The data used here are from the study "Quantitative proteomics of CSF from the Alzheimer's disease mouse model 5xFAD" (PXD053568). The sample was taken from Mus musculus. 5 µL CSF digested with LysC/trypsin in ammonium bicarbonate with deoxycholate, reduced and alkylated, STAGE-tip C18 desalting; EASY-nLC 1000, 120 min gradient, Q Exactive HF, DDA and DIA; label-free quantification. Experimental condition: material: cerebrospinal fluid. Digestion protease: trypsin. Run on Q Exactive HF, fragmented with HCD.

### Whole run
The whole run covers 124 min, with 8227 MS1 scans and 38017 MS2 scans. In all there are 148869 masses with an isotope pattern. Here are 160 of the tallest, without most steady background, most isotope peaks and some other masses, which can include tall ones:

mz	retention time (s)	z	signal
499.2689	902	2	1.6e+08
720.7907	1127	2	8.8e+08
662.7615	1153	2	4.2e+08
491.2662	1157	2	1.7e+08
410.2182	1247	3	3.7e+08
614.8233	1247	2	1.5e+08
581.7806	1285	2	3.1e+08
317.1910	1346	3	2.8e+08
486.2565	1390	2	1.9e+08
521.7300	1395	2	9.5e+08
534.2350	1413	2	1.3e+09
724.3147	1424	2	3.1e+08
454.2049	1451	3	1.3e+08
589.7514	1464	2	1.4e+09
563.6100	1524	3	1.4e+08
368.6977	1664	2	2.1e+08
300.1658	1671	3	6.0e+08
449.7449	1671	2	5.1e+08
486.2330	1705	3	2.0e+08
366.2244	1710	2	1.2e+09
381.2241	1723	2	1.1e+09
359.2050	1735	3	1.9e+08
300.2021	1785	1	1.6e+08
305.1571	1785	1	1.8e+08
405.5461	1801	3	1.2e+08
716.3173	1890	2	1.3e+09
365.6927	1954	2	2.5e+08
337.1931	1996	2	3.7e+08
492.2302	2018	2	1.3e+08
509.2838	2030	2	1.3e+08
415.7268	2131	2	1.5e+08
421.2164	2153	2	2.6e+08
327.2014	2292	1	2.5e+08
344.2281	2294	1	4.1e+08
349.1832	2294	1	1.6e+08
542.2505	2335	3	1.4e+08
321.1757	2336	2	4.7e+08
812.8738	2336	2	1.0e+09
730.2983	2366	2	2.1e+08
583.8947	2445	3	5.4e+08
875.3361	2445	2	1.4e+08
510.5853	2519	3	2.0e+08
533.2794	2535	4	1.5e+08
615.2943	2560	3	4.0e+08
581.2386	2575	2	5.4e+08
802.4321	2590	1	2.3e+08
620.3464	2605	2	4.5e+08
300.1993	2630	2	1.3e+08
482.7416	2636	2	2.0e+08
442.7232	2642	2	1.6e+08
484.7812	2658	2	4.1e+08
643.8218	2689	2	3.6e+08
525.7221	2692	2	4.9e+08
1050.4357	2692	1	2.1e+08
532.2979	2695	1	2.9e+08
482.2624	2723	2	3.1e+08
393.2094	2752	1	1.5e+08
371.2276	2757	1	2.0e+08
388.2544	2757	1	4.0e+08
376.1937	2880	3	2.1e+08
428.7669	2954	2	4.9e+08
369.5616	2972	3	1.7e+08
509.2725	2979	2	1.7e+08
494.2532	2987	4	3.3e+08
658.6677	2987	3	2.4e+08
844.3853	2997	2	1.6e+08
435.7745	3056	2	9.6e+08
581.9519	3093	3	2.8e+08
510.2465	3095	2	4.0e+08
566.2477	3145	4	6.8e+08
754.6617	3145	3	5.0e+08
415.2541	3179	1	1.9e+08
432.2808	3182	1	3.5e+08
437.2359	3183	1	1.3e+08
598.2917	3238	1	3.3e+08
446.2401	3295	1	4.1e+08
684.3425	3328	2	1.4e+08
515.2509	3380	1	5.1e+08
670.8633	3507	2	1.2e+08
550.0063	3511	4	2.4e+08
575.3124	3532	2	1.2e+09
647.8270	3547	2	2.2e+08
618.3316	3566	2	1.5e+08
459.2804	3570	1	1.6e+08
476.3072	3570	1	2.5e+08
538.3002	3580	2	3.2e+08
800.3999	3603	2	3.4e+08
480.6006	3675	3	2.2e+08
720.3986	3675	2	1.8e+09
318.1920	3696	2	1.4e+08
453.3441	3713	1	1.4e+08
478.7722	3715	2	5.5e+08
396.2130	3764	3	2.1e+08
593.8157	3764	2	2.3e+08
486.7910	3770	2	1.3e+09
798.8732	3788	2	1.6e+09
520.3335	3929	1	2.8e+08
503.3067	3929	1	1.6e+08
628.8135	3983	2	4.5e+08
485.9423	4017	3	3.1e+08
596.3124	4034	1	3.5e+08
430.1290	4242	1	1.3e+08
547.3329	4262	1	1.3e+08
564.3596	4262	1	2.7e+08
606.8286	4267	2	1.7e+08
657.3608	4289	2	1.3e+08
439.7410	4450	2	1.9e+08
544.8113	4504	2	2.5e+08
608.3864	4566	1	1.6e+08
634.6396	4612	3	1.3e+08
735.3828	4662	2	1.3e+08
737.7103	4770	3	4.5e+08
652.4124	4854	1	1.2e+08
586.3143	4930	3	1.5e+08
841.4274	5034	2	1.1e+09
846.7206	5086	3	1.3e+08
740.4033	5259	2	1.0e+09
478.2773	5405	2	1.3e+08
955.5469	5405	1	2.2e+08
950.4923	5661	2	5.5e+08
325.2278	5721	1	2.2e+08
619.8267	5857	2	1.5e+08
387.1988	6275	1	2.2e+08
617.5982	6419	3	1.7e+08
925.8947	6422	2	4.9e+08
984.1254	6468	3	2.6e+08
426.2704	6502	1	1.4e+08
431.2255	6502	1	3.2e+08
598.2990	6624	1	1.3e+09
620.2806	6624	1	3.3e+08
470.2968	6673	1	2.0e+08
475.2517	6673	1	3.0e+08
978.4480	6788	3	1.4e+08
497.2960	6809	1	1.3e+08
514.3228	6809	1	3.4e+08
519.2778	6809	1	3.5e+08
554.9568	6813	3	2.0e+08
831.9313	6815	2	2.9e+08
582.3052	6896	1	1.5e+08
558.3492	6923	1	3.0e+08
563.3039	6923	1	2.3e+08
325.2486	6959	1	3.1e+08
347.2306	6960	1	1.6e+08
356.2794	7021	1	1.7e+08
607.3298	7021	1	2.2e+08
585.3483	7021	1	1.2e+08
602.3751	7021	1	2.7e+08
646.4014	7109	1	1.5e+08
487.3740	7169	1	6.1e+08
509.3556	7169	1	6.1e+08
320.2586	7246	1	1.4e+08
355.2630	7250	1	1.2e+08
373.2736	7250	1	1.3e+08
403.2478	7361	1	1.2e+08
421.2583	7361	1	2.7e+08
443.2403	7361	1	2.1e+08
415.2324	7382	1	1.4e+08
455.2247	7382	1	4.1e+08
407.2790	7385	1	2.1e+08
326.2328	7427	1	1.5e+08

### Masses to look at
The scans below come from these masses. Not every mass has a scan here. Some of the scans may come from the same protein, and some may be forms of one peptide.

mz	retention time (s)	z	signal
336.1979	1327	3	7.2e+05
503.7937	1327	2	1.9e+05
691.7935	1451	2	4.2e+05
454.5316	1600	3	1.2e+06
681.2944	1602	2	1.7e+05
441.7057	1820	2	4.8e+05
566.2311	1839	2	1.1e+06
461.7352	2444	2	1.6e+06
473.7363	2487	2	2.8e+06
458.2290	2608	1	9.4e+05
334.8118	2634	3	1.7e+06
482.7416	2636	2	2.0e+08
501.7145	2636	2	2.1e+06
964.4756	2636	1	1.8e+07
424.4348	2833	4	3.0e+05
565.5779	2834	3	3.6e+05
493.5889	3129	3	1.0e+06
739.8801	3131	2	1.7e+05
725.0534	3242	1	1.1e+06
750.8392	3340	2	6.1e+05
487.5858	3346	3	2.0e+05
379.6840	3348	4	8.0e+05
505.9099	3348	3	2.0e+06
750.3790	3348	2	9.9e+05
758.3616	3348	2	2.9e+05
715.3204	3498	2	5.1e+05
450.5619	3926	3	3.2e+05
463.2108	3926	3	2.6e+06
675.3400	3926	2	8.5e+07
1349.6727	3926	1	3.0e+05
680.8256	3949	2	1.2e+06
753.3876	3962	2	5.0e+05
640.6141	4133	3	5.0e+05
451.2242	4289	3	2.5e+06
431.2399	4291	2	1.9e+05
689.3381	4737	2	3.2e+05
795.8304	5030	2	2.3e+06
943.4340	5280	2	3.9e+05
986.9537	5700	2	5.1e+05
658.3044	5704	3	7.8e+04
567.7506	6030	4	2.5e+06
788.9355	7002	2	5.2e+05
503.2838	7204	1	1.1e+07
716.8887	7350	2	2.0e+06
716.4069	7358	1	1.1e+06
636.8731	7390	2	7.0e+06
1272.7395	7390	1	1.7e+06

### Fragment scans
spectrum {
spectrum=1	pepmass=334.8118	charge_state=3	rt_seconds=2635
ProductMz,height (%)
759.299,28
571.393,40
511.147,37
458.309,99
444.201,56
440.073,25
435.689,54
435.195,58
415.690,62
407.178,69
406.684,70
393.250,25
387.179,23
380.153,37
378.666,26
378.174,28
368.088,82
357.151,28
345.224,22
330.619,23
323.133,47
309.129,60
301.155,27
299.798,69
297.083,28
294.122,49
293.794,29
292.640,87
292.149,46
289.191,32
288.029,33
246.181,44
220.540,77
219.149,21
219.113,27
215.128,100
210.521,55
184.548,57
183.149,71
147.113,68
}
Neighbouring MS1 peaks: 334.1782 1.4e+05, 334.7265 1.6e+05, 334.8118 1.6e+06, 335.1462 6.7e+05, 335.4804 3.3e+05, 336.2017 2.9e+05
ID: DGGGDVAFVK with a calcium ion in place of two protons (+37.947 Da); the site is not settled
Confidence: 90%
Source protein: Serotransferrin (Tf, Q921I1)
Labelled peaks:
* 147.113 = y1
* 246.181 = y2
* 378.174 = y7-H2O++
* 378.666 = y7-NH3++
* 387.179 = y7++
* 393.250 = y3
* 406.684 = y8-H2O++
* 407.178 = y8-NH3++
* 415.690 = y8++
* 435.195 = y9-H2O++
* 435.689 = y9-NH3++
* 440.073 = b5
* 444.201 = y9++

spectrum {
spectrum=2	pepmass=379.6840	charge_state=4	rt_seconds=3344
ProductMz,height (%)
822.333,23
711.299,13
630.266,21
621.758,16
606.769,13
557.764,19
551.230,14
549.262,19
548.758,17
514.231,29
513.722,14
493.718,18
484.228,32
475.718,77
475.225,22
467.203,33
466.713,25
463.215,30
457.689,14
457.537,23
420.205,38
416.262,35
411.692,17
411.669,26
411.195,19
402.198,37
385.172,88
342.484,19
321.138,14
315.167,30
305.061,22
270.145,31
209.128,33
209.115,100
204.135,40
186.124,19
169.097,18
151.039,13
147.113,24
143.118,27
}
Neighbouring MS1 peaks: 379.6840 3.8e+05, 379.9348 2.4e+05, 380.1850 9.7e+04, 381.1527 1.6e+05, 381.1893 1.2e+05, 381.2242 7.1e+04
ID: KGTDFQLNQLEGK plus a calcium ion in place of two protons (+37.947 Da), site not determined
Confidence: 90%
Source protein: Serotransferrin (Tf, Q921I1)
Labelled peaks:
* 147.113 = y1
* 169.097 = b2-NH3
* 186.124 = b2
* 204.135 = y2
* 270.145 = b3-NH3
* 385.172 = b4-NH3
* 402.198 = b4
* 411.195 = y7-H2O++
* 411.692 = y7-NH3++
* 420.205 = y7++
* 475.225 = y8-H2O++
* 475.718 = y8-NH3++
* 484.228 = y8++
* 548.758 = y9-H2O++
* 549.262 = b5
* 557.764 = y9++
* 606.769 = y10-NH3++

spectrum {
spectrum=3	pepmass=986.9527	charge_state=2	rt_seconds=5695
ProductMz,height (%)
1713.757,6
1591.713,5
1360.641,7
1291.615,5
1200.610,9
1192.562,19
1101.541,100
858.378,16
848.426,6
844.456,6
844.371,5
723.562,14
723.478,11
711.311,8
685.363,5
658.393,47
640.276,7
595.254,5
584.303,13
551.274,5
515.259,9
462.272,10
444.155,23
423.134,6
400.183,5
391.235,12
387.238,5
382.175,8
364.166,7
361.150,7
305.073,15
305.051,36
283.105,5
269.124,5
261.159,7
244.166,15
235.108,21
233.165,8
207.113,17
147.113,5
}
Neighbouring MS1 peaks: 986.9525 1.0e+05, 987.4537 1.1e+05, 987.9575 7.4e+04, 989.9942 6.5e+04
ID: SFFSGSC[+57.0215]VPC[+57.0215]ADPVAFPK
Confidence: 99%
Source protein: Serotransferrin (Tf, Q921I1)
Labelled peaks:
* 147.113 = y1
* 207.113 = a2
* 235.108 = b2
* 244.166 = y2
* 364.166 = b3-H2O
* 382.175 = b3
* 391.235 = y3
* 444.155 = int(PC[+57.0215]AD)
* 462.272 = y4
* 551.274 = y10++
* 595.254 = b6-H2O
* 640.276 = int(PC[+57.0215]ADPV)
* 658.393 = y6
* 844.456 = y8
* 1101.541 = y10
* 1200.610 = y11
* 1360.641 = y12
* 1591.713 = y15

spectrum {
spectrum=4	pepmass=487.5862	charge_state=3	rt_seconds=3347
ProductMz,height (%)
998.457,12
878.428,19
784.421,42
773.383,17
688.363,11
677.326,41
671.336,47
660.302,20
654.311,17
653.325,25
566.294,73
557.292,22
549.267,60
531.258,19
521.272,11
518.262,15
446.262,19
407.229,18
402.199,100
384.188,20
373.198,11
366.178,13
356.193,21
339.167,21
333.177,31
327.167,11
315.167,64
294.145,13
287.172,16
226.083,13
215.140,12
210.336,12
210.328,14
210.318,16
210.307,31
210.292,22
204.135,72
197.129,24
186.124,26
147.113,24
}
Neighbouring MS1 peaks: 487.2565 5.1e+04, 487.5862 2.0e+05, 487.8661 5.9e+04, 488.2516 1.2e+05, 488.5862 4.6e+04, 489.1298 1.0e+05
ID: KGTDFQLN[-17.0265]QLEGK
Confidence: 35%
Next best: KGTDFQLNQ[-17.0265]LEGK (prob. 35%)
Source protein: Serotransferrin (Tf, Q921I1), if the peptide is right
Labelled peaks, assuming the first:
* 147.113 = y1
* 186.124 = b2
* 204.135 = y2
* 226.083 = int(N[-17.0265]Q)
* 287.172 = b3
* 315.167 = y3-H2O
* 327.167 = y6-H2O++
* 333.177 = y3
* 339.167 = b6++
* 384.188 = b4-H2O
* 402.199 = b4
* 446.262 = y4
* 521.272 = y9-H2O++
* 531.258 = b5-H2O
* 549.267 = b5
* 557.292 = y5-NH3
* 653.325 = y6-H2O
* 654.311 = y6-NH3
* 660.302 = b6-NH3
* 671.336 = y6
* 677.326 = b6
* 773.383 = b7-NH3
* 784.421 = y7
* 998.457 = b9-NH3

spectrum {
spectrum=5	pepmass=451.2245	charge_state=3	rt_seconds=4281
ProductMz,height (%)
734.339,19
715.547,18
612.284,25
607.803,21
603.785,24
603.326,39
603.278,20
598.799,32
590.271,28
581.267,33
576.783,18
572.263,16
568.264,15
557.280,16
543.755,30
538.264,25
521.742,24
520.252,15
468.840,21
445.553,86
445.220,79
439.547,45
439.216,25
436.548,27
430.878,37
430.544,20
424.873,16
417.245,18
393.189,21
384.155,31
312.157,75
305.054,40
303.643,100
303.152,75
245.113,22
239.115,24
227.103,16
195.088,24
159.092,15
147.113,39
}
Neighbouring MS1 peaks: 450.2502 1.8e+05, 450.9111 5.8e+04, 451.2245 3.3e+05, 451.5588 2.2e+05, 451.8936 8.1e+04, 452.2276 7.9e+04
ID: no reliable match

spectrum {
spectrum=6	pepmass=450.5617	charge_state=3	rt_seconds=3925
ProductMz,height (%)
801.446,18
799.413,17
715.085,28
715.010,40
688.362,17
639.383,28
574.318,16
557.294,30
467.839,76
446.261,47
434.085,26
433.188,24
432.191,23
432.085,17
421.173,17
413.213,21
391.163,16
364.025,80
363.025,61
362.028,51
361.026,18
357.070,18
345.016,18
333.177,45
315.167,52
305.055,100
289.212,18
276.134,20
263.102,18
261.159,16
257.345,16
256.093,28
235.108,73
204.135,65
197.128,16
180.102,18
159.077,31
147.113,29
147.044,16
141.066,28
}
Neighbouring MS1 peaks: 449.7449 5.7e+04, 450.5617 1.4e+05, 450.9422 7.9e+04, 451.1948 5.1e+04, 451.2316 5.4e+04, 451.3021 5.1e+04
ID: GTDFQLNQLEGK
Confidence: 99%
Source protein: Serotransferrin (Tf, Q921I1)
Labelled peaks:
* 141.066 = b2-H2O
* 147.113 = y1
* 159.077 = b2
* 204.135 = y2
* 256.093 = b3-H2O
* 315.167 = y3-H2O
* 333.177 = y3
* 391.163 = int(DFQ)
* 421.173 = b4
* 446.261 = y4
* 557.294 = y5-NH3
* 574.318 = y5
* 688.362 = y6
* 801.446 = y7

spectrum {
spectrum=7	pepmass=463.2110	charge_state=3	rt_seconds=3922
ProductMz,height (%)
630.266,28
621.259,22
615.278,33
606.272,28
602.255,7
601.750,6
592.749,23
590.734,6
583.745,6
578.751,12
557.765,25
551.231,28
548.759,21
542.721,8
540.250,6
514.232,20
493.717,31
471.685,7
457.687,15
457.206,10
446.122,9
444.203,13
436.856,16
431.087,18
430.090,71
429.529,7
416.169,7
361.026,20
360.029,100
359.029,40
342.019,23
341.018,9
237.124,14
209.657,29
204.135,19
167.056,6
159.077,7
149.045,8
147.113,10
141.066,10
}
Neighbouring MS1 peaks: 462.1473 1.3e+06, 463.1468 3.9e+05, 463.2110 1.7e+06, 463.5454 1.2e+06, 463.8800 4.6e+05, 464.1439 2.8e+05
ID: unassigned

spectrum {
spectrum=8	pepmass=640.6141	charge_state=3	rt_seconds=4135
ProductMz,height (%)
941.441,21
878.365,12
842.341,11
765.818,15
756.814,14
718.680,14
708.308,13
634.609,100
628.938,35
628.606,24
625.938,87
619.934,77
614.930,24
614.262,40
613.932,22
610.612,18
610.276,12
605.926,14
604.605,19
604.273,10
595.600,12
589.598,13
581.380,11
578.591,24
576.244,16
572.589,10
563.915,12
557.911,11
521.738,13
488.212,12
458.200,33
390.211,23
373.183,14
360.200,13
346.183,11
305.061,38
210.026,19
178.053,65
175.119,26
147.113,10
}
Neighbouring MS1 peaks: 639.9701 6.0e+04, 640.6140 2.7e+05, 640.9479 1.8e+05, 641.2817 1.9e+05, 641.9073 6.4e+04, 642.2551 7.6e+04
ID: none found

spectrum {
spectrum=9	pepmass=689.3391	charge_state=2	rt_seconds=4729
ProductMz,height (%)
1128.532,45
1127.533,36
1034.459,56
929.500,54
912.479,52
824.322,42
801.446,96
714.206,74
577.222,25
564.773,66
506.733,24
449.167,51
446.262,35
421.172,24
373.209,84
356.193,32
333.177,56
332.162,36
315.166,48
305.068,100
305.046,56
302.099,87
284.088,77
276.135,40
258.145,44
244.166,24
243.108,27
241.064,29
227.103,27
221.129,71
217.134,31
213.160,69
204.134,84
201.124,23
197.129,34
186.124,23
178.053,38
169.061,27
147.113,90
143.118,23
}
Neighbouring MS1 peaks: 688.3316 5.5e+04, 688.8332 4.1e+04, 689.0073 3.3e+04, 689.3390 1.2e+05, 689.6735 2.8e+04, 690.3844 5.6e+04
Compared with scan 6, the neutral mass is about 28.00 Da heavier. The peaks in common include that scan's y1, y2, y3, y4 and y7. Moved by the same mass: that scan's b4 to 449.167.
ID: [+27.9949]-GTDFQLNQLEGK
Confidence: 90%
Source protein: Serotransferrin (Tf, Q921I1)
Labelled peaks:
* 147.113 = y1
* 169.061 = b2-H2O
* 186.124 = y2-H2O
* 204.134 = y2
* 284.088 = b3-H2O
* 302.099 = b3
* 315.166 = y3-H2O
* 333.177 = y3
* 356.193 = int(QLN)
* 421.172 = a4
* 446.262 = y4
* 449.167 = b4
* 577.222 = b5
* 801.446 = y7
* 912.479 = y8-NH3
* 929.500 = y8

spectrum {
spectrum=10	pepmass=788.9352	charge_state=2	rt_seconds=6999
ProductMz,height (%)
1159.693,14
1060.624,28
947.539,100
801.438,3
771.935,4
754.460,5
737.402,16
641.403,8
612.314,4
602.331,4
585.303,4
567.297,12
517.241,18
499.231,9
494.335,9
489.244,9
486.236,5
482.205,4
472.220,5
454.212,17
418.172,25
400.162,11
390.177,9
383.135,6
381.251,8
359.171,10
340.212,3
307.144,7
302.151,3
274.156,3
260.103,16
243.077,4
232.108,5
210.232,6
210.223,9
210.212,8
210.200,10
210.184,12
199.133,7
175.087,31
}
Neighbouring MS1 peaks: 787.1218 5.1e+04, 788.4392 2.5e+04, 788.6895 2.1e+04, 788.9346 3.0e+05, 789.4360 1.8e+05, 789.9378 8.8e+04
ID: SAGW[+15.9949]VIPIGLLFC[+57.0215]K
Confidence: 70%
Source protein: Serotransferrin (Tf, Q921I1), if the peptide is right
Labelled peaks:
* 232.108 = int(GW[+15.9949]-CO)
* 260.103 = int(GW[+15.9949])
* 274.156 = int(W[+15.9949]V-CO)
* 302.151 = int(W[+15.9949]V)
* 307.144 = y2
* 359.171 = int(GW[+15.9949]V)
* 381.251 = int(IPIG)
* 390.177 = a4
* 400.162 = b4-H2O
* 418.172 = b4
* 454.212 = y3
* 489.244 = a5
* 494.335 = int(PIGLL)
* 499.231 = b5-H2O
* 517.241 = b5
* 567.297 = y4
* 612.314 = b6-H2O
* 641.403 = int(PIGLLF)
* 737.402 = y6
* 947.539 = y8
* 1060.624 = y9
* 1159.693 = y10

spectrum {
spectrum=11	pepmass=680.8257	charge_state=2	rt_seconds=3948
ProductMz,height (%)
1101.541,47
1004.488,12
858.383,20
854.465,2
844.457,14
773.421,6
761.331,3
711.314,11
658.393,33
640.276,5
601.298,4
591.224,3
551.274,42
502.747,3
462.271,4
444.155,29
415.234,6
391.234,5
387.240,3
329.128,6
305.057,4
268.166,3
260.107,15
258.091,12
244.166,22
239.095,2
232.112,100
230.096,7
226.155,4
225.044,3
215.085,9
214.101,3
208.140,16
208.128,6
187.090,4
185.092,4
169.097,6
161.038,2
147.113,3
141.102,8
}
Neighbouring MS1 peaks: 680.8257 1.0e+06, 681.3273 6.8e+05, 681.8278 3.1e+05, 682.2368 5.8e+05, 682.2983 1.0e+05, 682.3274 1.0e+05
Against scan 3, the neutral mass is about 612.25 Da lighter. The peaks in common include that scan's y1, y2, y3, y4, y6, y8, y10 and y10++.
ID: C[+57.0215]VPC[+57.0215]ADPVAFPK
Confidence: 99%
Source protein: Serotransferrin (Tf, Q921I1)
Labelled peaks:
* 147.113 = y1
* 226.155 = y2-H2O
* 230.096 = int(PC[+57.0215]-CO)
* 232.112 = a2
* 244.166 = y2
* 258.091 = int(PC[+57.0215])
* 260.107 = b2
* 268.166 = int(PVA)
* 329.128 = int(PC[+57.0215]A)
* 391.234 = y3
* 415.234 = int(PVAF)
* 444.155 = int(PC[+57.0215]AD)
* 462.271 = y4
* 502.747 = y9++
* 551.274 = y10++
* 640.276 = int(PC[+57.0215]ADPV)
* 658.393 = y6
* 773.421 = y7
* 844.457 = y8
* 1004.488 = y9
* 1101.541 = y10

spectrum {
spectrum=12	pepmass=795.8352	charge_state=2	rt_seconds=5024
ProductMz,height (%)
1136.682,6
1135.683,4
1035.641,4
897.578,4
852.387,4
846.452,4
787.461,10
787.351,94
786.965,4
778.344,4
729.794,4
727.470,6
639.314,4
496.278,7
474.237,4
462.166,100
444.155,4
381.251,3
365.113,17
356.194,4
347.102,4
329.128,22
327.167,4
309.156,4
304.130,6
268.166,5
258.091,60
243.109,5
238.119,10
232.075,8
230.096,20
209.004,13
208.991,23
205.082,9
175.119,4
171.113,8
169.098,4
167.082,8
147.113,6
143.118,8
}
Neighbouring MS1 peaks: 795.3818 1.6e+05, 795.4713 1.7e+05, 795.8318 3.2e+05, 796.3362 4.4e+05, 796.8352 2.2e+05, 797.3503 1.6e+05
ID: AVSSFFSGSC[+57.0215]VPC[+57.0215]AD
Confidence: 90%
Source protein: Serotransferrin (Tf, Q921I1)
Labelled peaks:
* 143.118 = a2
* 171.113 = b2
* 205.082 = y2
* 327.167 = b4-H2O
* 329.128 = int(PC[+57.0215]A)
* 347.102 = y3-H2O
* 365.113 = y3
* 444.155 = y4-H2O
* 462.166 = y4
* 474.237 = b5-H2O
* 639.314 = b6
* 852.387 = b9-H2O

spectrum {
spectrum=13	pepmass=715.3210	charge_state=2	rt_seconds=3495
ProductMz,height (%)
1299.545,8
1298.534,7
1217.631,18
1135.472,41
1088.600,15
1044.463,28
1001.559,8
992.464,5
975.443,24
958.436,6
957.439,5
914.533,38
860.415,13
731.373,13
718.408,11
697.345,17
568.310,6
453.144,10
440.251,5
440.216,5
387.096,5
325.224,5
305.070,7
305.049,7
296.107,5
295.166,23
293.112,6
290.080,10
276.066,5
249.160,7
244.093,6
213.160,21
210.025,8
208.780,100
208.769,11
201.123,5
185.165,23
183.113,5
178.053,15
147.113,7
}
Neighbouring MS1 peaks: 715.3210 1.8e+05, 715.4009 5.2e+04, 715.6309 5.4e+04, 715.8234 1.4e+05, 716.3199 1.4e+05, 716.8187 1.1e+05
ID: KPVDQYEDC[+57.0215]YL
Confidence: 99%
Source protein: Serotransferrin (Tf, Q921I1)
Labelled peaks:
* 295.166 = y2
* 325.224 = b3
* 440.216 = int(PVDQ)
* 440.251 = b4
* 568.310 = b5
* 731.373 = b6
* 860.415 = b7
* 957.439 = b8-H2O
* 958.436 = b8-H2O M+1
* 975.443 = b8
* 1135.472 = b9
* 1298.534 = b10
* 1299.545 = b10 M+1

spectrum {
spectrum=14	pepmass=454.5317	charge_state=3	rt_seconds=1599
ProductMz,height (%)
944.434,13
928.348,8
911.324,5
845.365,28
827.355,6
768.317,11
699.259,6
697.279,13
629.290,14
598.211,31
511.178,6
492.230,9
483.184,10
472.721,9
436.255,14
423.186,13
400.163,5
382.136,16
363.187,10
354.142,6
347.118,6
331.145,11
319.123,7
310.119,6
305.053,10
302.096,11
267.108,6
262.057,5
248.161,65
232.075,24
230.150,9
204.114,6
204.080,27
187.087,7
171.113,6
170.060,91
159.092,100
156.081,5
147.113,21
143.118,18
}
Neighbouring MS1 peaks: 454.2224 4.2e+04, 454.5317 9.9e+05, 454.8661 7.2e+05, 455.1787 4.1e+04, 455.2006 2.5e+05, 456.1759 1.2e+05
ID: WC[+57.0215]AVSEHEN[+0.9840]TK
Confidence: 99%
Source protein: Serotransferrin (Tf, Q921I1)
Labelled peaks:
* 143.118 = int(AV-CO)
* 147.113 = y1
* 159.092 = W immonium
* 171.113 = int(AV)
* 204.080 = int(C[+57.0215]A-CO)
* 230.150 = y2-H2O
* 232.075 = int(C[+57.0215]A)
* 248.161 = y2
* 267.108 = int(EH)
* 319.123 = a2
* 331.145 = int(C[+57.0215]AV)
* 347.118 = b2
* 354.142 = int(SEH)
* 363.187 = y3
* 382.136 = int(HEN[+0.9840])
* 423.186 = y7++
* 472.721 = y8++
* 483.184 = int(SEHE)
* 492.230 = y4
* 511.178 = int(EHEN[+0.9840])
* 629.290 = y5
* 827.355 = y7-H2O
* 845.365 = y7
* 944.434 = y8

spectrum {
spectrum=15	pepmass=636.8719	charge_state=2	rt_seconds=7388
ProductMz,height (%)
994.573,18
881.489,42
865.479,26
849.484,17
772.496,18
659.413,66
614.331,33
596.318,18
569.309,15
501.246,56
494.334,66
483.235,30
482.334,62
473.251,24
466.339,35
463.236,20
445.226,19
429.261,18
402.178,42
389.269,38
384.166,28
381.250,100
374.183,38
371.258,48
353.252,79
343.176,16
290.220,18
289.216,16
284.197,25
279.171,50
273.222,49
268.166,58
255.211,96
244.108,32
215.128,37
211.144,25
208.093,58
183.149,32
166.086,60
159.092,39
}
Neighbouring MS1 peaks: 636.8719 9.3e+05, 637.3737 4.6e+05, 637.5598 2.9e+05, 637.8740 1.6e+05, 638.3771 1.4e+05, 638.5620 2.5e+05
ID: SAGWVIPIGLLF
Confidence: 99%
Source protein: Serotransferrin (Tf, Q921I1)
Labelled peaks:
* 159.092 = W immonium
* 166.086 = y1
* 268.166 = int(PIG)
* 279.171 = y2
* 284.197 = int(IGL)
* 343.176 = int(GWV)
* 374.183 = a4
* 381.250 = int(IPIG)
* 384.166 = b4-H2O
* 402.178 = b4
* 473.251 = a5
* 483.235 = b5-H2O
* 494.334 = int(PIGLL)
* 501.246 = b5
* 596.318 = b6-H2O
* 614.331 = b6
* 659.413 = y6
* 772.496 = y7
* 881.489 = b9
* 994.573 = b10

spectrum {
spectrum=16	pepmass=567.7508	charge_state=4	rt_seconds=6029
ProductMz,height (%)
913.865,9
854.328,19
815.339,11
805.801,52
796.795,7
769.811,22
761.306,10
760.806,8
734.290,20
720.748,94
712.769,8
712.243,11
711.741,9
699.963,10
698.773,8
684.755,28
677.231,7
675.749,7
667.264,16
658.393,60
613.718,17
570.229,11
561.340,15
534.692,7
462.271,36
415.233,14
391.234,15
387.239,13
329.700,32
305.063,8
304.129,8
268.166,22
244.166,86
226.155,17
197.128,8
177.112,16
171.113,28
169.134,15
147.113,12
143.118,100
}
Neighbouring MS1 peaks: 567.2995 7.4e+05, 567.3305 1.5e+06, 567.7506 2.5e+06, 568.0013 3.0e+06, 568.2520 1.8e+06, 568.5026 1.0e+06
ID: AVSSFFSGSC[+57.0215]VPC[+57.0215]ADPVAFPK plus a calcium ion in place of two protons (+37.947 Da), site not determined
Confidence: 40%
Source protein: Serotransferrin (Tf, Q921I1), if the peptide is right
Labelled peaks:
* 143.118 = a2
* 147.113 = y1
* 169.134 = int(VP-CO)
* 171.113 = b2
* 197.128 = int(VP)
* 226.155 = y2-H2O
* 244.166 = y2
* 268.166 = int(PVA)
* 329.700 = y6++
* 391.234 = y3
* 415.233 = int(PVAF)
* 462.271 = y4
* 561.340 = y5
* 658.393 = y6
* 815.339 = y15++

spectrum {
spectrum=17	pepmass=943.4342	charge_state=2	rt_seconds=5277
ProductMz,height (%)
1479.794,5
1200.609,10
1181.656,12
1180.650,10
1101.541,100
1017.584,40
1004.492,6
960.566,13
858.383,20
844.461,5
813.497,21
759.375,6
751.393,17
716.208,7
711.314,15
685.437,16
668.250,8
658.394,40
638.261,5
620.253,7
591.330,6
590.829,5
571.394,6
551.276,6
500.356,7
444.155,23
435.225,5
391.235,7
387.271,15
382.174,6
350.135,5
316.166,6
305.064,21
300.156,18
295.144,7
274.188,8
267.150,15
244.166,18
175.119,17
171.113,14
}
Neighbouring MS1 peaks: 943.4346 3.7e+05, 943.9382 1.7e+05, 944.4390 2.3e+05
Compared with scan 3, the neutral mass is about 87.04 Da lighter. Shared peaks include that scan's y2, y3, y6, y8, y10, y10++ and y11. Moved by the same mass: that scan's b3 to 295.144 (b2 here).
ID: FFSGSC[+57.0215]VPC[+57.0215]ADPVAFPK
Confidence: 99%
Source protein: Serotransferrin (Tf, Q921I1)
Labelled peaks:
* 244.166 = y2
* 267.150 = a2
* 295.144 = b2
* 316.166 = int(AFP)
* 382.174 = b3
* 391.235 = y3
* 444.155 = int(PC[+57.0215]AD)
* 551.276 = y10++
* 658.394 = y6
* 668.250 = b6-H2O
* 844.461 = y8
* 1004.492 = y9
* 1101.541 = y10
* 1200.609 = y11

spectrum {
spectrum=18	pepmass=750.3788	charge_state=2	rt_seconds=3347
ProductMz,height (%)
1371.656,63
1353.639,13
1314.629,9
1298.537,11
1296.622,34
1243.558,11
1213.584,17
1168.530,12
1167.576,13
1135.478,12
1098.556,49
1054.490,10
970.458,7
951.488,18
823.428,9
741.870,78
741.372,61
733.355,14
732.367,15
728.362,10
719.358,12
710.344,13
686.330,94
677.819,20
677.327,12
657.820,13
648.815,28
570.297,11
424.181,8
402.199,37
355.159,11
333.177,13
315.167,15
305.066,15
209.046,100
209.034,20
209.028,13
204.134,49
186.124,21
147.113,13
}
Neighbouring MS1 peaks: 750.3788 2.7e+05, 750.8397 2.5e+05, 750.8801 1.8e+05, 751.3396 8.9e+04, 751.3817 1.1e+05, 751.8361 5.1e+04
ID: unknown

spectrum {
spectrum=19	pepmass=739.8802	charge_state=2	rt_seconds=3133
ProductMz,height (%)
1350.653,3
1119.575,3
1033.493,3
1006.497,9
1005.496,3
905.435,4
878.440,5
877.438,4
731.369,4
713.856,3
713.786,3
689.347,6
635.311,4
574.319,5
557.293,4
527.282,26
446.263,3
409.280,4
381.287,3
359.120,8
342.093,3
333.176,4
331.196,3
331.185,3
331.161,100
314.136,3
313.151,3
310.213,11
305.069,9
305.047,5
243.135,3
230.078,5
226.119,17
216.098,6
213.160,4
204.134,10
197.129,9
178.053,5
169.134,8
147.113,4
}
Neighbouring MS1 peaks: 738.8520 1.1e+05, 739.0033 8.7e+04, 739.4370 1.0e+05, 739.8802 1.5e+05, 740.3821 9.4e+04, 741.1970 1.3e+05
Relative to scan 6, the neutral mass is about 129.08 Da heavier. The peaks in common include scan 6's y1, y2, y3, y4 and y5.
ID: KGTDFQLN[+0.9840]QLEGK
Confidence: 90%
Source protein: Serotransferrin (Tf, Q921I1)
Labelled peaks:
* 147.113 = y1
* 204.134 = y2
* 333.176 = y3
* 446.263 = y4
* 557.293 = y5-NH3
* 574.319 = y5
* 689.347 = y6
* 731.369 = p-NH3++
* 877.438 = a8
* 905.435 = b8
* 1005.496 = a9
* 1033.493 = b9
* 1350.653 = y12

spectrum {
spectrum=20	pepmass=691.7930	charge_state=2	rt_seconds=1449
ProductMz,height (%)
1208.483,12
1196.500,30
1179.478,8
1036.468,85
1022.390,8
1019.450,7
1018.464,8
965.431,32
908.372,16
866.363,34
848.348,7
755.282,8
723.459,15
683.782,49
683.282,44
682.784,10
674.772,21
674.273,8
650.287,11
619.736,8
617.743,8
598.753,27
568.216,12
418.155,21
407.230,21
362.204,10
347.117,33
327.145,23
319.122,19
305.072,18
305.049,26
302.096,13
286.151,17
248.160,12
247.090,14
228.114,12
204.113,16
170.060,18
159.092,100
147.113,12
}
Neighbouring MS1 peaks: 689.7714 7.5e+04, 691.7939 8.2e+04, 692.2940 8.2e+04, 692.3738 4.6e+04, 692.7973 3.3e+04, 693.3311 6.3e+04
Relative to scan 14, the neutral mass is about 21.00 Da heavier. Shared peaks include that scan's b2, y1 and y2. Moved by the same mass: scan 14's y7 to 866.363, y8 to 965.431.
ID: WC[+57.0215]AVSEHENTK, carrying a sodium ion in place of a proton (+21.982 Da) at an undetermined site
Confidence: 90%
Source protein: Serotransferrin (Tf, Q921I1)
Labelled peaks:
* 147.113 = y1
* 159.092 = W immonium
* 248.160 = y2
* 319.122 = a2
* 347.117 = b2
* 362.204 = y3
* 418.155 = b3
* 568.216 = b9++
* 598.753 = y10++
* 682.784 = p-H2O++
* 683.282 = p-NH3++
* 683.782 = p-NH3++ M+1
* 755.282 = b6
* 848.348 = y7-H2O
* 866.363 = y7
* 965.431 = y8
* 1018.464 = y9-H2O
* 1019.450 = y9-NH3
* 1036.468 = y9
* 1179.478 = y10-NH3
* 1196.500 = y10

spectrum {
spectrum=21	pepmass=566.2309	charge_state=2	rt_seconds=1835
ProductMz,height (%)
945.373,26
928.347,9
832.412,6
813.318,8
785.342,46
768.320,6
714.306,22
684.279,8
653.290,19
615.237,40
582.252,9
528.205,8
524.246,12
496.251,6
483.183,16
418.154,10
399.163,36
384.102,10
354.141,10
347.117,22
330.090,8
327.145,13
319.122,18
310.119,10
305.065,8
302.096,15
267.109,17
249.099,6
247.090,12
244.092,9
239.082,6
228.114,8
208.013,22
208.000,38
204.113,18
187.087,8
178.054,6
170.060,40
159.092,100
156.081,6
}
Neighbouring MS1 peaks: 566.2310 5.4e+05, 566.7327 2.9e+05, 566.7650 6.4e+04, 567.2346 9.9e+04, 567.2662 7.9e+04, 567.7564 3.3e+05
Against scan 14, the neutral mass is about 230.13 Da lighter. The peaks in common include that scan's b2. Moved by the same mass: scan 14's y5 to 399.163 (y3 here), y7 to 615.237 (y5 here), y8 to 714.306 (y6 here).
ID: WC[+57.0215]AVSEHEN
Confidence: 99%
Source protein: Serotransferrin (Tf, Q921I1)
Labelled peaks:
* 159.092 = W immonium
* 244.092 = y2-H2O
* 249.099 = int(EH-H2O)
* 267.109 = int(EH)
* 319.122 = a2
* 347.117 = b2
* 354.141 = int(SEH)
* 399.163 = y3
* 418.154 = b3
* 483.183 = int(SEHE)
* 528.205 = y4
* 615.237 = y5
* 714.306 = y6
* 768.320 = y7-NH3
* 785.342 = y7
* 928.347 = y8-NH3
* 945.373 = y8

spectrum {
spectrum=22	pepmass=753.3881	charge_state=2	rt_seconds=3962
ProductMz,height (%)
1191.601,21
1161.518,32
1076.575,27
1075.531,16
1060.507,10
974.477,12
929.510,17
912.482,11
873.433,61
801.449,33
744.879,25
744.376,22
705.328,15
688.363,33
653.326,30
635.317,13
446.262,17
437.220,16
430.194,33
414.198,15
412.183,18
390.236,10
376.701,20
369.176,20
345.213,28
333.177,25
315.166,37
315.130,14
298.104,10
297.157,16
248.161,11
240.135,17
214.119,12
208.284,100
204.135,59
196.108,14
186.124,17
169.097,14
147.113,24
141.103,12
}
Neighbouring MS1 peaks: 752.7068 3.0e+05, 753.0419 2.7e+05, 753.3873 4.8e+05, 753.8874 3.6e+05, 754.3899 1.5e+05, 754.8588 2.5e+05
Relative to scan 9, this peptide measures about 128.10 Da heavier. The peaks in common include that scan's y1, y2, y3, y4, y7 and y8. Moved by the same mass: that scan's b3 to 430.194 (b4 here), b5 to 705.328 (b6 here).
ID: [+27.9949]-KGTDFQLNQLEGK
Confidence: 90%
Source protein: Serotransferrin (Tf, Q921I1)
Labelled peaks:
* 147.113 = y1
* 186.124 = a2
* 196.108 = b2-H2O
* 204.135 = y2
* 214.119 = b2
* 297.157 = b3-H2O
* 315.166 = b3
* 333.177 = y3
* 412.183 = b4-H2O
* 430.194 = b4
* 446.262 = y4
* 688.363 = y6
* 705.328 = b6
* 744.376 = p-H2O++
* 744.879 = p-H2O++ M+1
* 801.449 = y7
* 912.482 = y8-NH3
* 929.510 = y8
* 1060.507 = b9
* 1076.575 = y9
* 1191.601 = y10

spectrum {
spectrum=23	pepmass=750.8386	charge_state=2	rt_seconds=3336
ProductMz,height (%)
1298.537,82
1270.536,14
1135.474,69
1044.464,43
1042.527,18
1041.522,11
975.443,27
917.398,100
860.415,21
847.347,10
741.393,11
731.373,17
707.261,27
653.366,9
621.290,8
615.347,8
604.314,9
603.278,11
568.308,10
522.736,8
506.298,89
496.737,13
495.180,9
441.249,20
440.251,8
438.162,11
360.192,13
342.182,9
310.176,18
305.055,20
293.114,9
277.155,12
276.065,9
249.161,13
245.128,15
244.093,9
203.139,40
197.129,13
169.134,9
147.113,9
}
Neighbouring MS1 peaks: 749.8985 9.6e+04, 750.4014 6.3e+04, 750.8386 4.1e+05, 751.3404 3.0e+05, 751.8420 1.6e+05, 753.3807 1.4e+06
Against scan 13, the neutral mass is about 71.04 Da heavier. Recurring here: that scan's b4, b5, b6, b7, b8, b9 and b10.
ID: KPVDQYEDC[+57.0215]YLA
Confidence: 99%
Source protein: Serotransferrin (Tf, Q921I1)
Labelled peaks:
* 203.139 = y2
* 440.251 = b4
* 568.308 = b5
* 603.278 = int(PVDQY)
* 731.373 = b6
* 860.415 = b7
* 975.443 = b8
* 1135.474 = b9
* 1270.536 = a10
* 1298.537 = b10

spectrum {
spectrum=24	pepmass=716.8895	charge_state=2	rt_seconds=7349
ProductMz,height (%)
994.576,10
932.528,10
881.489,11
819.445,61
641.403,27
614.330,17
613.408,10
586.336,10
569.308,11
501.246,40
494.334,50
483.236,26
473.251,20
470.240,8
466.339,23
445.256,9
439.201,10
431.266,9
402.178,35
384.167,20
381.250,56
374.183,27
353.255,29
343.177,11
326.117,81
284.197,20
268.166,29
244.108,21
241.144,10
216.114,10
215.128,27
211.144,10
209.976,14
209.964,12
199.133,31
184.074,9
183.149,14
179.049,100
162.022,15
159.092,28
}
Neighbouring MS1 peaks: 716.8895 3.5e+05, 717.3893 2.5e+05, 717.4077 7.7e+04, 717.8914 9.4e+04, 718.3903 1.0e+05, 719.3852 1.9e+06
Against scan 15, the neutral mass is about 160.04 Da heavier. Shared peaks include that scan's b4, b5, b6, b9 and b10. Moved by the same mass: that scan's y1 to 326.117 (y2 here), y2 to 439.201 (y3 here), y6 to 819.445 (y7 here), y7 to 932.528 (y8 here).
ID: SAGWVIPIGLLFC[+57.0215]
Confidence: 99%
Source protein: Serotransferrin (Tf, Q921I1)
Labelled peaks:
* 159.092 = W immonium
* 179.049 = y1
* 183.149 = int(IP-CO)
* 211.144 = int(IP)
* 216.114 = int(GW-CO)
* 244.108 = int(GW)
* 268.166 = int(PIG)
* 284.197 = int(IGL)
* 326.117 = y2
* 343.177 = int(GWV)
* 374.183 = a4
* 381.250 = int(IPIG)
* 384.167 = b4-H2O
* 402.178 = b4
* 431.266 = int(GLLF)
* 439.201 = y3
* 473.251 = a5
* 483.236 = b5-H2O
* 494.334 = int(PIGLL)
* 501.246 = b5
* 586.336 = a6
* 614.330 = b6
* 641.403 = int(PIGLLF)
* 819.445 = y7
* 881.489 = b9
* 932.528 = y8
* 994.576 = b10

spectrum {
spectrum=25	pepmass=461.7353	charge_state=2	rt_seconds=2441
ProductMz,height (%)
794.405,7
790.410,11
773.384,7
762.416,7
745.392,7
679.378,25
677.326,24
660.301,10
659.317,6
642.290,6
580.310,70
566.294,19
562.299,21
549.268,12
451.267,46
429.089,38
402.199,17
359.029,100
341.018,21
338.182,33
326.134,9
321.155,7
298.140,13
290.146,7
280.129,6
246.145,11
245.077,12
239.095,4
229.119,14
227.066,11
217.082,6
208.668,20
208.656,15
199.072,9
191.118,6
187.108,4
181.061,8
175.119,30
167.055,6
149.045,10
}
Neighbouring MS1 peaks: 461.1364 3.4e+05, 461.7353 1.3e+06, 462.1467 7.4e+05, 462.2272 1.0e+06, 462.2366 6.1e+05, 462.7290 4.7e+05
ID: KGTDFQLN
Confidence: 98%
Source protein: Serotransferrin (Tf, Q921I1)
Labelled peaks:
* 229.119 = y2-NH3
* 246.145 = y2
* 402.199 = b4
* 549.268 = b5
* 659.317 = b6-H2O
* 660.301 = b6-NH3
* 677.326 = b6
* 762.416 = a7
* 773.384 = b7-NH3
* 790.410 = b7

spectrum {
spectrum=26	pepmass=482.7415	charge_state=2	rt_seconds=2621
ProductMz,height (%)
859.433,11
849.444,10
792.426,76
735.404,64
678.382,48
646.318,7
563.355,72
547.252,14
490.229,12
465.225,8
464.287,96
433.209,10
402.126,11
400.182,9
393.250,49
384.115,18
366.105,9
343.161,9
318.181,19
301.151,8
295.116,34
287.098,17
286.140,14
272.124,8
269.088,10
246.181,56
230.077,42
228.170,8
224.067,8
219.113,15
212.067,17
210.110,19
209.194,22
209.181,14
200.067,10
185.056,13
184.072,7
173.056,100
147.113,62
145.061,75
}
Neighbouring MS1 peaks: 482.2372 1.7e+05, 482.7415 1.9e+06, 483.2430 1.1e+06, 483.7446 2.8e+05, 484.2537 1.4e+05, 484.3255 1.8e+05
Compared with scan 1, this peptide measures about 37.95 Da lighter. Recurring here: scan 1's y1, y2 and y3. Moved by the same mass: scan 1's b5 to 402.126.
ID: DGGGDVAFVK
Confidence: 99%
Source protein: Serotransferrin (Tf, Q921I1)
Labelled peaks:
* 145.061 = a2
* 147.113 = y1
* 173.056 = b2
* 212.067 = b3-H2O
* 219.113 = int(AF)
* 228.170 = y2-H2O
* 230.077 = b3
* 246.181 = y2
* 269.088 = b4-H2O
* 272.124 = int(GDV)
* 286.140 = int(DVA)
* 287.098 = b4
* 318.181 = int(VAF)
* 343.161 = int(GDVA)
* 384.115 = b5-H2O
* 393.250 = y3
* 402.126 = b5
* 433.209 = int(DVAF)
* 464.287 = y4
* 563.355 = y5
* 678.382 = y6
* 735.404 = y7
* 792.426 = y8
* 849.444 = y9

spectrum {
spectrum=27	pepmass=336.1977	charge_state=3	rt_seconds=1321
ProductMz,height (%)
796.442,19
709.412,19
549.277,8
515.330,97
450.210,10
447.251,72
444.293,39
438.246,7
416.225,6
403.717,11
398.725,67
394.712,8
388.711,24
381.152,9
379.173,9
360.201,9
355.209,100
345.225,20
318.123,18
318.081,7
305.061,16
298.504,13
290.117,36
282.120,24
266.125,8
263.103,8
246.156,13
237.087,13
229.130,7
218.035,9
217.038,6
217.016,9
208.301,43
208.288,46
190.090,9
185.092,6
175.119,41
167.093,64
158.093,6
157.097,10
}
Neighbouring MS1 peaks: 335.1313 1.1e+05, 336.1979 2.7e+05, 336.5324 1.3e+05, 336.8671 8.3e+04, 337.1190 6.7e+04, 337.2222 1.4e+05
ID: IPSH[+57.0215]AVVAR
Confidence: 90%
Source protein: Serotransferrin (Tf, Q921I1)
Labelled peaks:
* 157.097 = int(PS-CO)
* 158.093 = y1-NH3
* 175.119 = y1
* 185.092 = int(PS)
* 229.130 = y2-NH3
* 246.156 = y2
* 266.125 = int(H[+57.0215]A)
* 282.120 = int(SH[+57.0215])
* 298.504 = y8+++
* 345.225 = y3
* 355.209 = y6++
* 379.173 = int(PSH[+57.0215])
* 398.725 = y7++
* 438.246 = y8-H2O++
* 444.293 = y4
* 447.251 = y8++
* 450.210 = int(PSH[+57.0215]A)
* 515.330 = y5
* 549.277 = int(PSH[+57.0215]AV)
* 709.412 = y6
* 796.442 = y7

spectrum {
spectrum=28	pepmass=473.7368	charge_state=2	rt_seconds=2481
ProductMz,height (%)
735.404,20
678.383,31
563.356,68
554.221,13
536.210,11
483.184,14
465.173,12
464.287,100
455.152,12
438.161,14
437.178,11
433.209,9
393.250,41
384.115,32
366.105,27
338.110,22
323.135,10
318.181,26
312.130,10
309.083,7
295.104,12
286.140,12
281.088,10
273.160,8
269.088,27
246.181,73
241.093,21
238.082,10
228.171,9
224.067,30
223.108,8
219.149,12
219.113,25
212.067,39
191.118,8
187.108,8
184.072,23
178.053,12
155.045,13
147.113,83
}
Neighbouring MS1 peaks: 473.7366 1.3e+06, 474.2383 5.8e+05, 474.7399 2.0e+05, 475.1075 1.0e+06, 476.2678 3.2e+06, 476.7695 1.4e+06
Compared with scan 26, the neutral mass is about 18.01 Da lighter. Recurring here: that scan's y1, y2, y3, y4, y5, y6 and y7. Shifted by that mass: scan 26's b2 to 155.045, b3 to 212.067, b4 to 269.088, b5 to 384.115.
ID: D[-18.0106]GGGDVAFVK
Confidence: 85%
Source protein: Serotransferrin (Tf, Q921I1)
Labelled peaks:
* 147.113 = y1
* 155.045 = b2
* 184.072 = a3
* 191.118 = int(AF-CO)
* 212.067 = b3
* 219.113 = int(AF)
* 228.171 = y2-H2O
* 241.093 = a4
* 246.181 = y2
* 269.088 = b4
* 286.140 = int(DVA)
* 318.181 = int(VAF)
* 366.105 = b5-H2O
* 384.115 = b5
* 393.250 = y3
* 433.209 = int(DVAF)
* 464.287 = y4
* 465.173 = b6-H2O
* 483.184 = b6
* 536.210 = b7-H2O
* 554.221 = b7
* 563.356 = y5
* 678.383 = y6
* 735.404 = y7

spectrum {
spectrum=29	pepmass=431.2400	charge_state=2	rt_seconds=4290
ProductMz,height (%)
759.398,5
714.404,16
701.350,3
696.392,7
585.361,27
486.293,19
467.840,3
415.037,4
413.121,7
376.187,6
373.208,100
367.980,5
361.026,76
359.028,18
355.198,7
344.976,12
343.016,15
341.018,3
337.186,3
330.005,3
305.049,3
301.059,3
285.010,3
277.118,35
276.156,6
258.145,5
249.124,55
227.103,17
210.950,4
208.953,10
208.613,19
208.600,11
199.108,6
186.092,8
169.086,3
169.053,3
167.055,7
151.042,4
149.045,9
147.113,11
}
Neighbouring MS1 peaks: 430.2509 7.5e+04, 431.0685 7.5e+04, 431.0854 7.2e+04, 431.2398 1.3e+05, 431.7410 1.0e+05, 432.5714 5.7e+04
ID: FEVLPEK
Confidence: 99%
Source protein: Serotransferrin (Tf, Q921I1)
Labelled peaks:
* 147.113 = y1
* 199.108 = int(PE-CO)
* 227.103 = int(PE)
* 249.124 = a2
* 258.145 = y2-H2O
* 276.156 = y2
* 277.118 = b2
* 355.198 = y3-H2O
* 373.208 = y3
* 376.187 = b3
* 486.293 = y4
* 585.361 = y5
* 696.392 = y6-H2O
* 714.404 = y6

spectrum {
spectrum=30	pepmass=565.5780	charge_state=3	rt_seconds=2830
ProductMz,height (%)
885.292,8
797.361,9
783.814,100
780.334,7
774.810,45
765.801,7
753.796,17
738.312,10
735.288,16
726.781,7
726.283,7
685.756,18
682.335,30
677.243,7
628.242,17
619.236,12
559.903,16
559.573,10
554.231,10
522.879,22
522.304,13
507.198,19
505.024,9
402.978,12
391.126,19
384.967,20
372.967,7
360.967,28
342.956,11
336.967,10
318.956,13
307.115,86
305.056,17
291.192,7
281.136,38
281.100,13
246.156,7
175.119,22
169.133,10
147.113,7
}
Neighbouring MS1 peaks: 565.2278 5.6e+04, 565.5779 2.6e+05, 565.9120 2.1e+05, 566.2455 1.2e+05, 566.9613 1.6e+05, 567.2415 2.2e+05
ID: KPVDQYEDC[+57.0215]YLAR with a calcium ion in place of two protons (+37.947 Da); the site is not settled
Confidence: 90%
Source protein: Serotransferrin (Tf, Q921I1)
Labelled peaks:
* 175.119 = y1
* 246.156 = y2
* 507.198 = b8++
* 522.304 = y4
* 522.879 = y12+++
* 559.573 = p-H2O+++
* 559.903 = p-NH3+++
* 619.236 = y9-H2O++
* 628.242 = y9++
* 677.243 = y10-NH3++
* 682.335 = y5
* 685.756 = y10++
* 726.283 = y11-H2O++
* 726.781 = y11-NH3++
* 735.288 = y11++
* 774.810 = y12-H2O++
* 780.334 = y6-NH3
* 783.814 = y12++
* 797.361 = y6

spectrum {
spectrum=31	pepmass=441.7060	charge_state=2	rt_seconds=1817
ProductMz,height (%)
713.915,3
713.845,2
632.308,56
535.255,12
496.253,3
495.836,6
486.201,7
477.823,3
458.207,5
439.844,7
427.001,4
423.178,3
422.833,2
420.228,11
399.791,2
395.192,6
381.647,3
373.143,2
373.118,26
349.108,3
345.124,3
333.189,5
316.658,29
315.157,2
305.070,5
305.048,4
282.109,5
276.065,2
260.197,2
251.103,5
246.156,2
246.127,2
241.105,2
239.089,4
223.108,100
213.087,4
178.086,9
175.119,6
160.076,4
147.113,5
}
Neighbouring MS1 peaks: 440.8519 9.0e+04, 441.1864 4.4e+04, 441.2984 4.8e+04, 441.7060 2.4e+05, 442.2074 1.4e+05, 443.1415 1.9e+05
ID: SYPDC[+57.0215]IK
Confidence: 98%
Source protein: Serotransferrin (Tf, Q921I1)
Labelled peaks:
* 147.113 = y1
* 213.087 = int(PD)
* 223.108 = a2
* 251.103 = b2
* 260.197 = y2
* 276.065 = int(DC[+57.0215])
* 316.658 = y5++
* 373.118 = int(PDC[+57.0215])
* 420.228 = y3
* 486.201 = int(PDC[+57.0215]I)
* 535.255 = y4
* 632.308 = y5

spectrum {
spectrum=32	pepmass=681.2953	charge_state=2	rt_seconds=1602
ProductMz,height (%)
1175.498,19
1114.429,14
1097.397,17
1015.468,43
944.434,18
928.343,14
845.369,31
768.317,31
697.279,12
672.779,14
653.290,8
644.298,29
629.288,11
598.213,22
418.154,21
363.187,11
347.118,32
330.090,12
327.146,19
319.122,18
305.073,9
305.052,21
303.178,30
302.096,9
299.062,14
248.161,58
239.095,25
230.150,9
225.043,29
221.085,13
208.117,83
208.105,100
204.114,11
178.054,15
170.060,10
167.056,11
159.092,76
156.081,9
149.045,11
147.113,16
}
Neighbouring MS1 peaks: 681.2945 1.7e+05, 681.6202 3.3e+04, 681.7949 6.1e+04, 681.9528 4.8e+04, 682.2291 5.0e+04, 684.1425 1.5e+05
Same neutral mass as scan 14, at another charge and at about the same time. Recurring here: scan 14's b2, y1, y2, y3, y5, y7 and y8.
ID: WC[+57.0215]AVSEHEN[+0.9840]TK
Confidence: 99%
Source protein: Serotransferrin (Tf, Q921I1)
Labelled peaks:
* 147.113 = y1
* 159.092 = W immonium
* 230.150 = y2-H2O
* 248.161 = y2
* 319.122 = a2
* 347.118 = b2
* 363.187 = y3
* 418.154 = b3
* 629.288 = y5
* 672.779 = p-NH3++
* 845.369 = y7
* 944.434 = y8
* 1015.468 = y9
* 1097.397 = b9-NH3
* 1114.429 = b9
* 1175.498 = y10

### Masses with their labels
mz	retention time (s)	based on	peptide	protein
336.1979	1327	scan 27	IPSH[+57.0215]AVVAR	Tf
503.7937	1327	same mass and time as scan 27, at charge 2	IPSH[+57.0215]AVVAR	Tf
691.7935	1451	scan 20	WC[+57.0215]AVSEHENTK and a sodium ion in place of a proton (+21.982 Da), position not fixed by the fragments	Tf
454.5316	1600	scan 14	WC[+57.0215]AVSEHEN[+0.9840]TK	Tf
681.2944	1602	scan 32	WC[+57.0215]AVSEHEN[+0.9840]TK	Tf
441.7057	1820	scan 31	SYPDC[+57.0215]IK	Tf
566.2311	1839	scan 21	WC[+57.0215]AVSEHEN	Tf
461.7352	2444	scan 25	KGTDFQLN	Tf
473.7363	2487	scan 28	D[-18.0106]GGGDVAFVK	Tf
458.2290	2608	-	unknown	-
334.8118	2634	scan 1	DGGGDVAFVK + a calcium ion in place of two protons (+37.947 Da) (site open)	Tf
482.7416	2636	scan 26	DGGGDVAFVK	Tf
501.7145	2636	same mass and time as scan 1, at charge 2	DGGGDVAFVK with a calcium ion in place of two protons (+37.947 Da) (unlocalised)	Tf
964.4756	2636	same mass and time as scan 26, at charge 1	DGGGDVAFVK	Tf
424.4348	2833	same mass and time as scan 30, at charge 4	KPVDQYEDC[+57.0215]YLAR plus a calcium ion in place of two protons (+37.947 Da), site not determined	Tf
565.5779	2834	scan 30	KPVDQYEDC[+57.0215]YLAR with a calcium ion in place of two protons (+37.947 Da) (unlocalised)	Tf
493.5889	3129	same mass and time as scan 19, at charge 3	KGTDFQLN[+0.9840]QLEGK	Tf
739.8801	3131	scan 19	KGTDFQLN[+0.9840]QLEGK	Tf
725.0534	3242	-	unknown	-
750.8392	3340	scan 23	KPVDQYEDC[+57.0215]YLA	Tf
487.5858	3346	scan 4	KGTDFQLN[-17.0265]QLEGK (only a guess)	Tf, if the peptide is right
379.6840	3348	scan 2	KGTDFQLNQLEGK plus a calcium ion in place of two protons (+37.947 Da), site not determined	Tf
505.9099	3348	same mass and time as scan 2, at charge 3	KGTDFQLNQLEGK and a calcium ion in place of two protons (+37.947 Da), position not fixed by the fragments	Tf
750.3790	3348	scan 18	unknown	-
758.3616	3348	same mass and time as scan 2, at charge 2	KGTDFQLNQLEGK + a calcium ion in place of two protons (+37.947 Da) (site open)	Tf
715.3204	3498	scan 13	KPVDQYEDC[+57.0215]YL	Tf
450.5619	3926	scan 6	GTDFQLNQLEGK	Tf
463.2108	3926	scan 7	unknown	-
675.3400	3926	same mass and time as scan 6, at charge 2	GTDFQLNQLEGK	Tf
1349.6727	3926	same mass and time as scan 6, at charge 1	GTDFQLNQLEGK	Tf
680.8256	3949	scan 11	C[+57.0215]VPC[+57.0215]ADPVAFPK	Tf
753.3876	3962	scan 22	[+27.9949]-KGTDFQLNQLEGK	Tf
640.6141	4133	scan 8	unknown	-
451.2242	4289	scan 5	unknown	-
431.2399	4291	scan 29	FEVLPEK	Tf
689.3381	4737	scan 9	[+27.9949]-GTDFQLNQLEGK	Tf
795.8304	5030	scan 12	AVSSFFSGSC[+57.0215]VPC[+57.0215]AD	Tf
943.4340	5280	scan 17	FFSGSC[+57.0215]VPC[+57.0215]ADPVAFPK	Tf
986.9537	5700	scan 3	SFFSGSC[+57.0215]VPC[+57.0215]ADPVAFPK	Tf
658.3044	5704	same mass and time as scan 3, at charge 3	SFFSGSC[+57.0215]VPC[+57.0215]ADPVAFPK	Tf
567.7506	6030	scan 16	AVSSFFSGSC[+57.0215]VPC[+57.0215]ADPVAFPK, carrying a calcium ion in place of two protons (+37.947 Da) at an undetermined site (only a guess)	Tf, if the peptide is right
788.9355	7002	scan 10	SAGW[+15.9949]VIPIGLLFC[+57.0215]K (uncertain)	Tf, if the peptide is right
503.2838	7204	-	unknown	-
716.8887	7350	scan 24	SAGWVIPIGLLFC[+57.0215]	Tf
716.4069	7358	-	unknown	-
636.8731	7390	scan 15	SAGWVIPIGLLF	Tf
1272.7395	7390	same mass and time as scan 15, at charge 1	SAGWVIPIGLLF	Tf

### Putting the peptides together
- Scans 1, 2, 3, 6, 9, 11, 12, 13, 14, 15, 17, 19, 20, 21, 22, 23, 24, 25, 26, 27, 28, 29, 30, 31 and 32: 18 peptides of Serotransferrin (Tf, Q921I1). These scans cover residues 27-37, 63-69, 122-134, 144-156, 168-188, 216-225, 230-236 and 252-273 of its 697 residues. Scans 4, 10 and 16 may belong here too.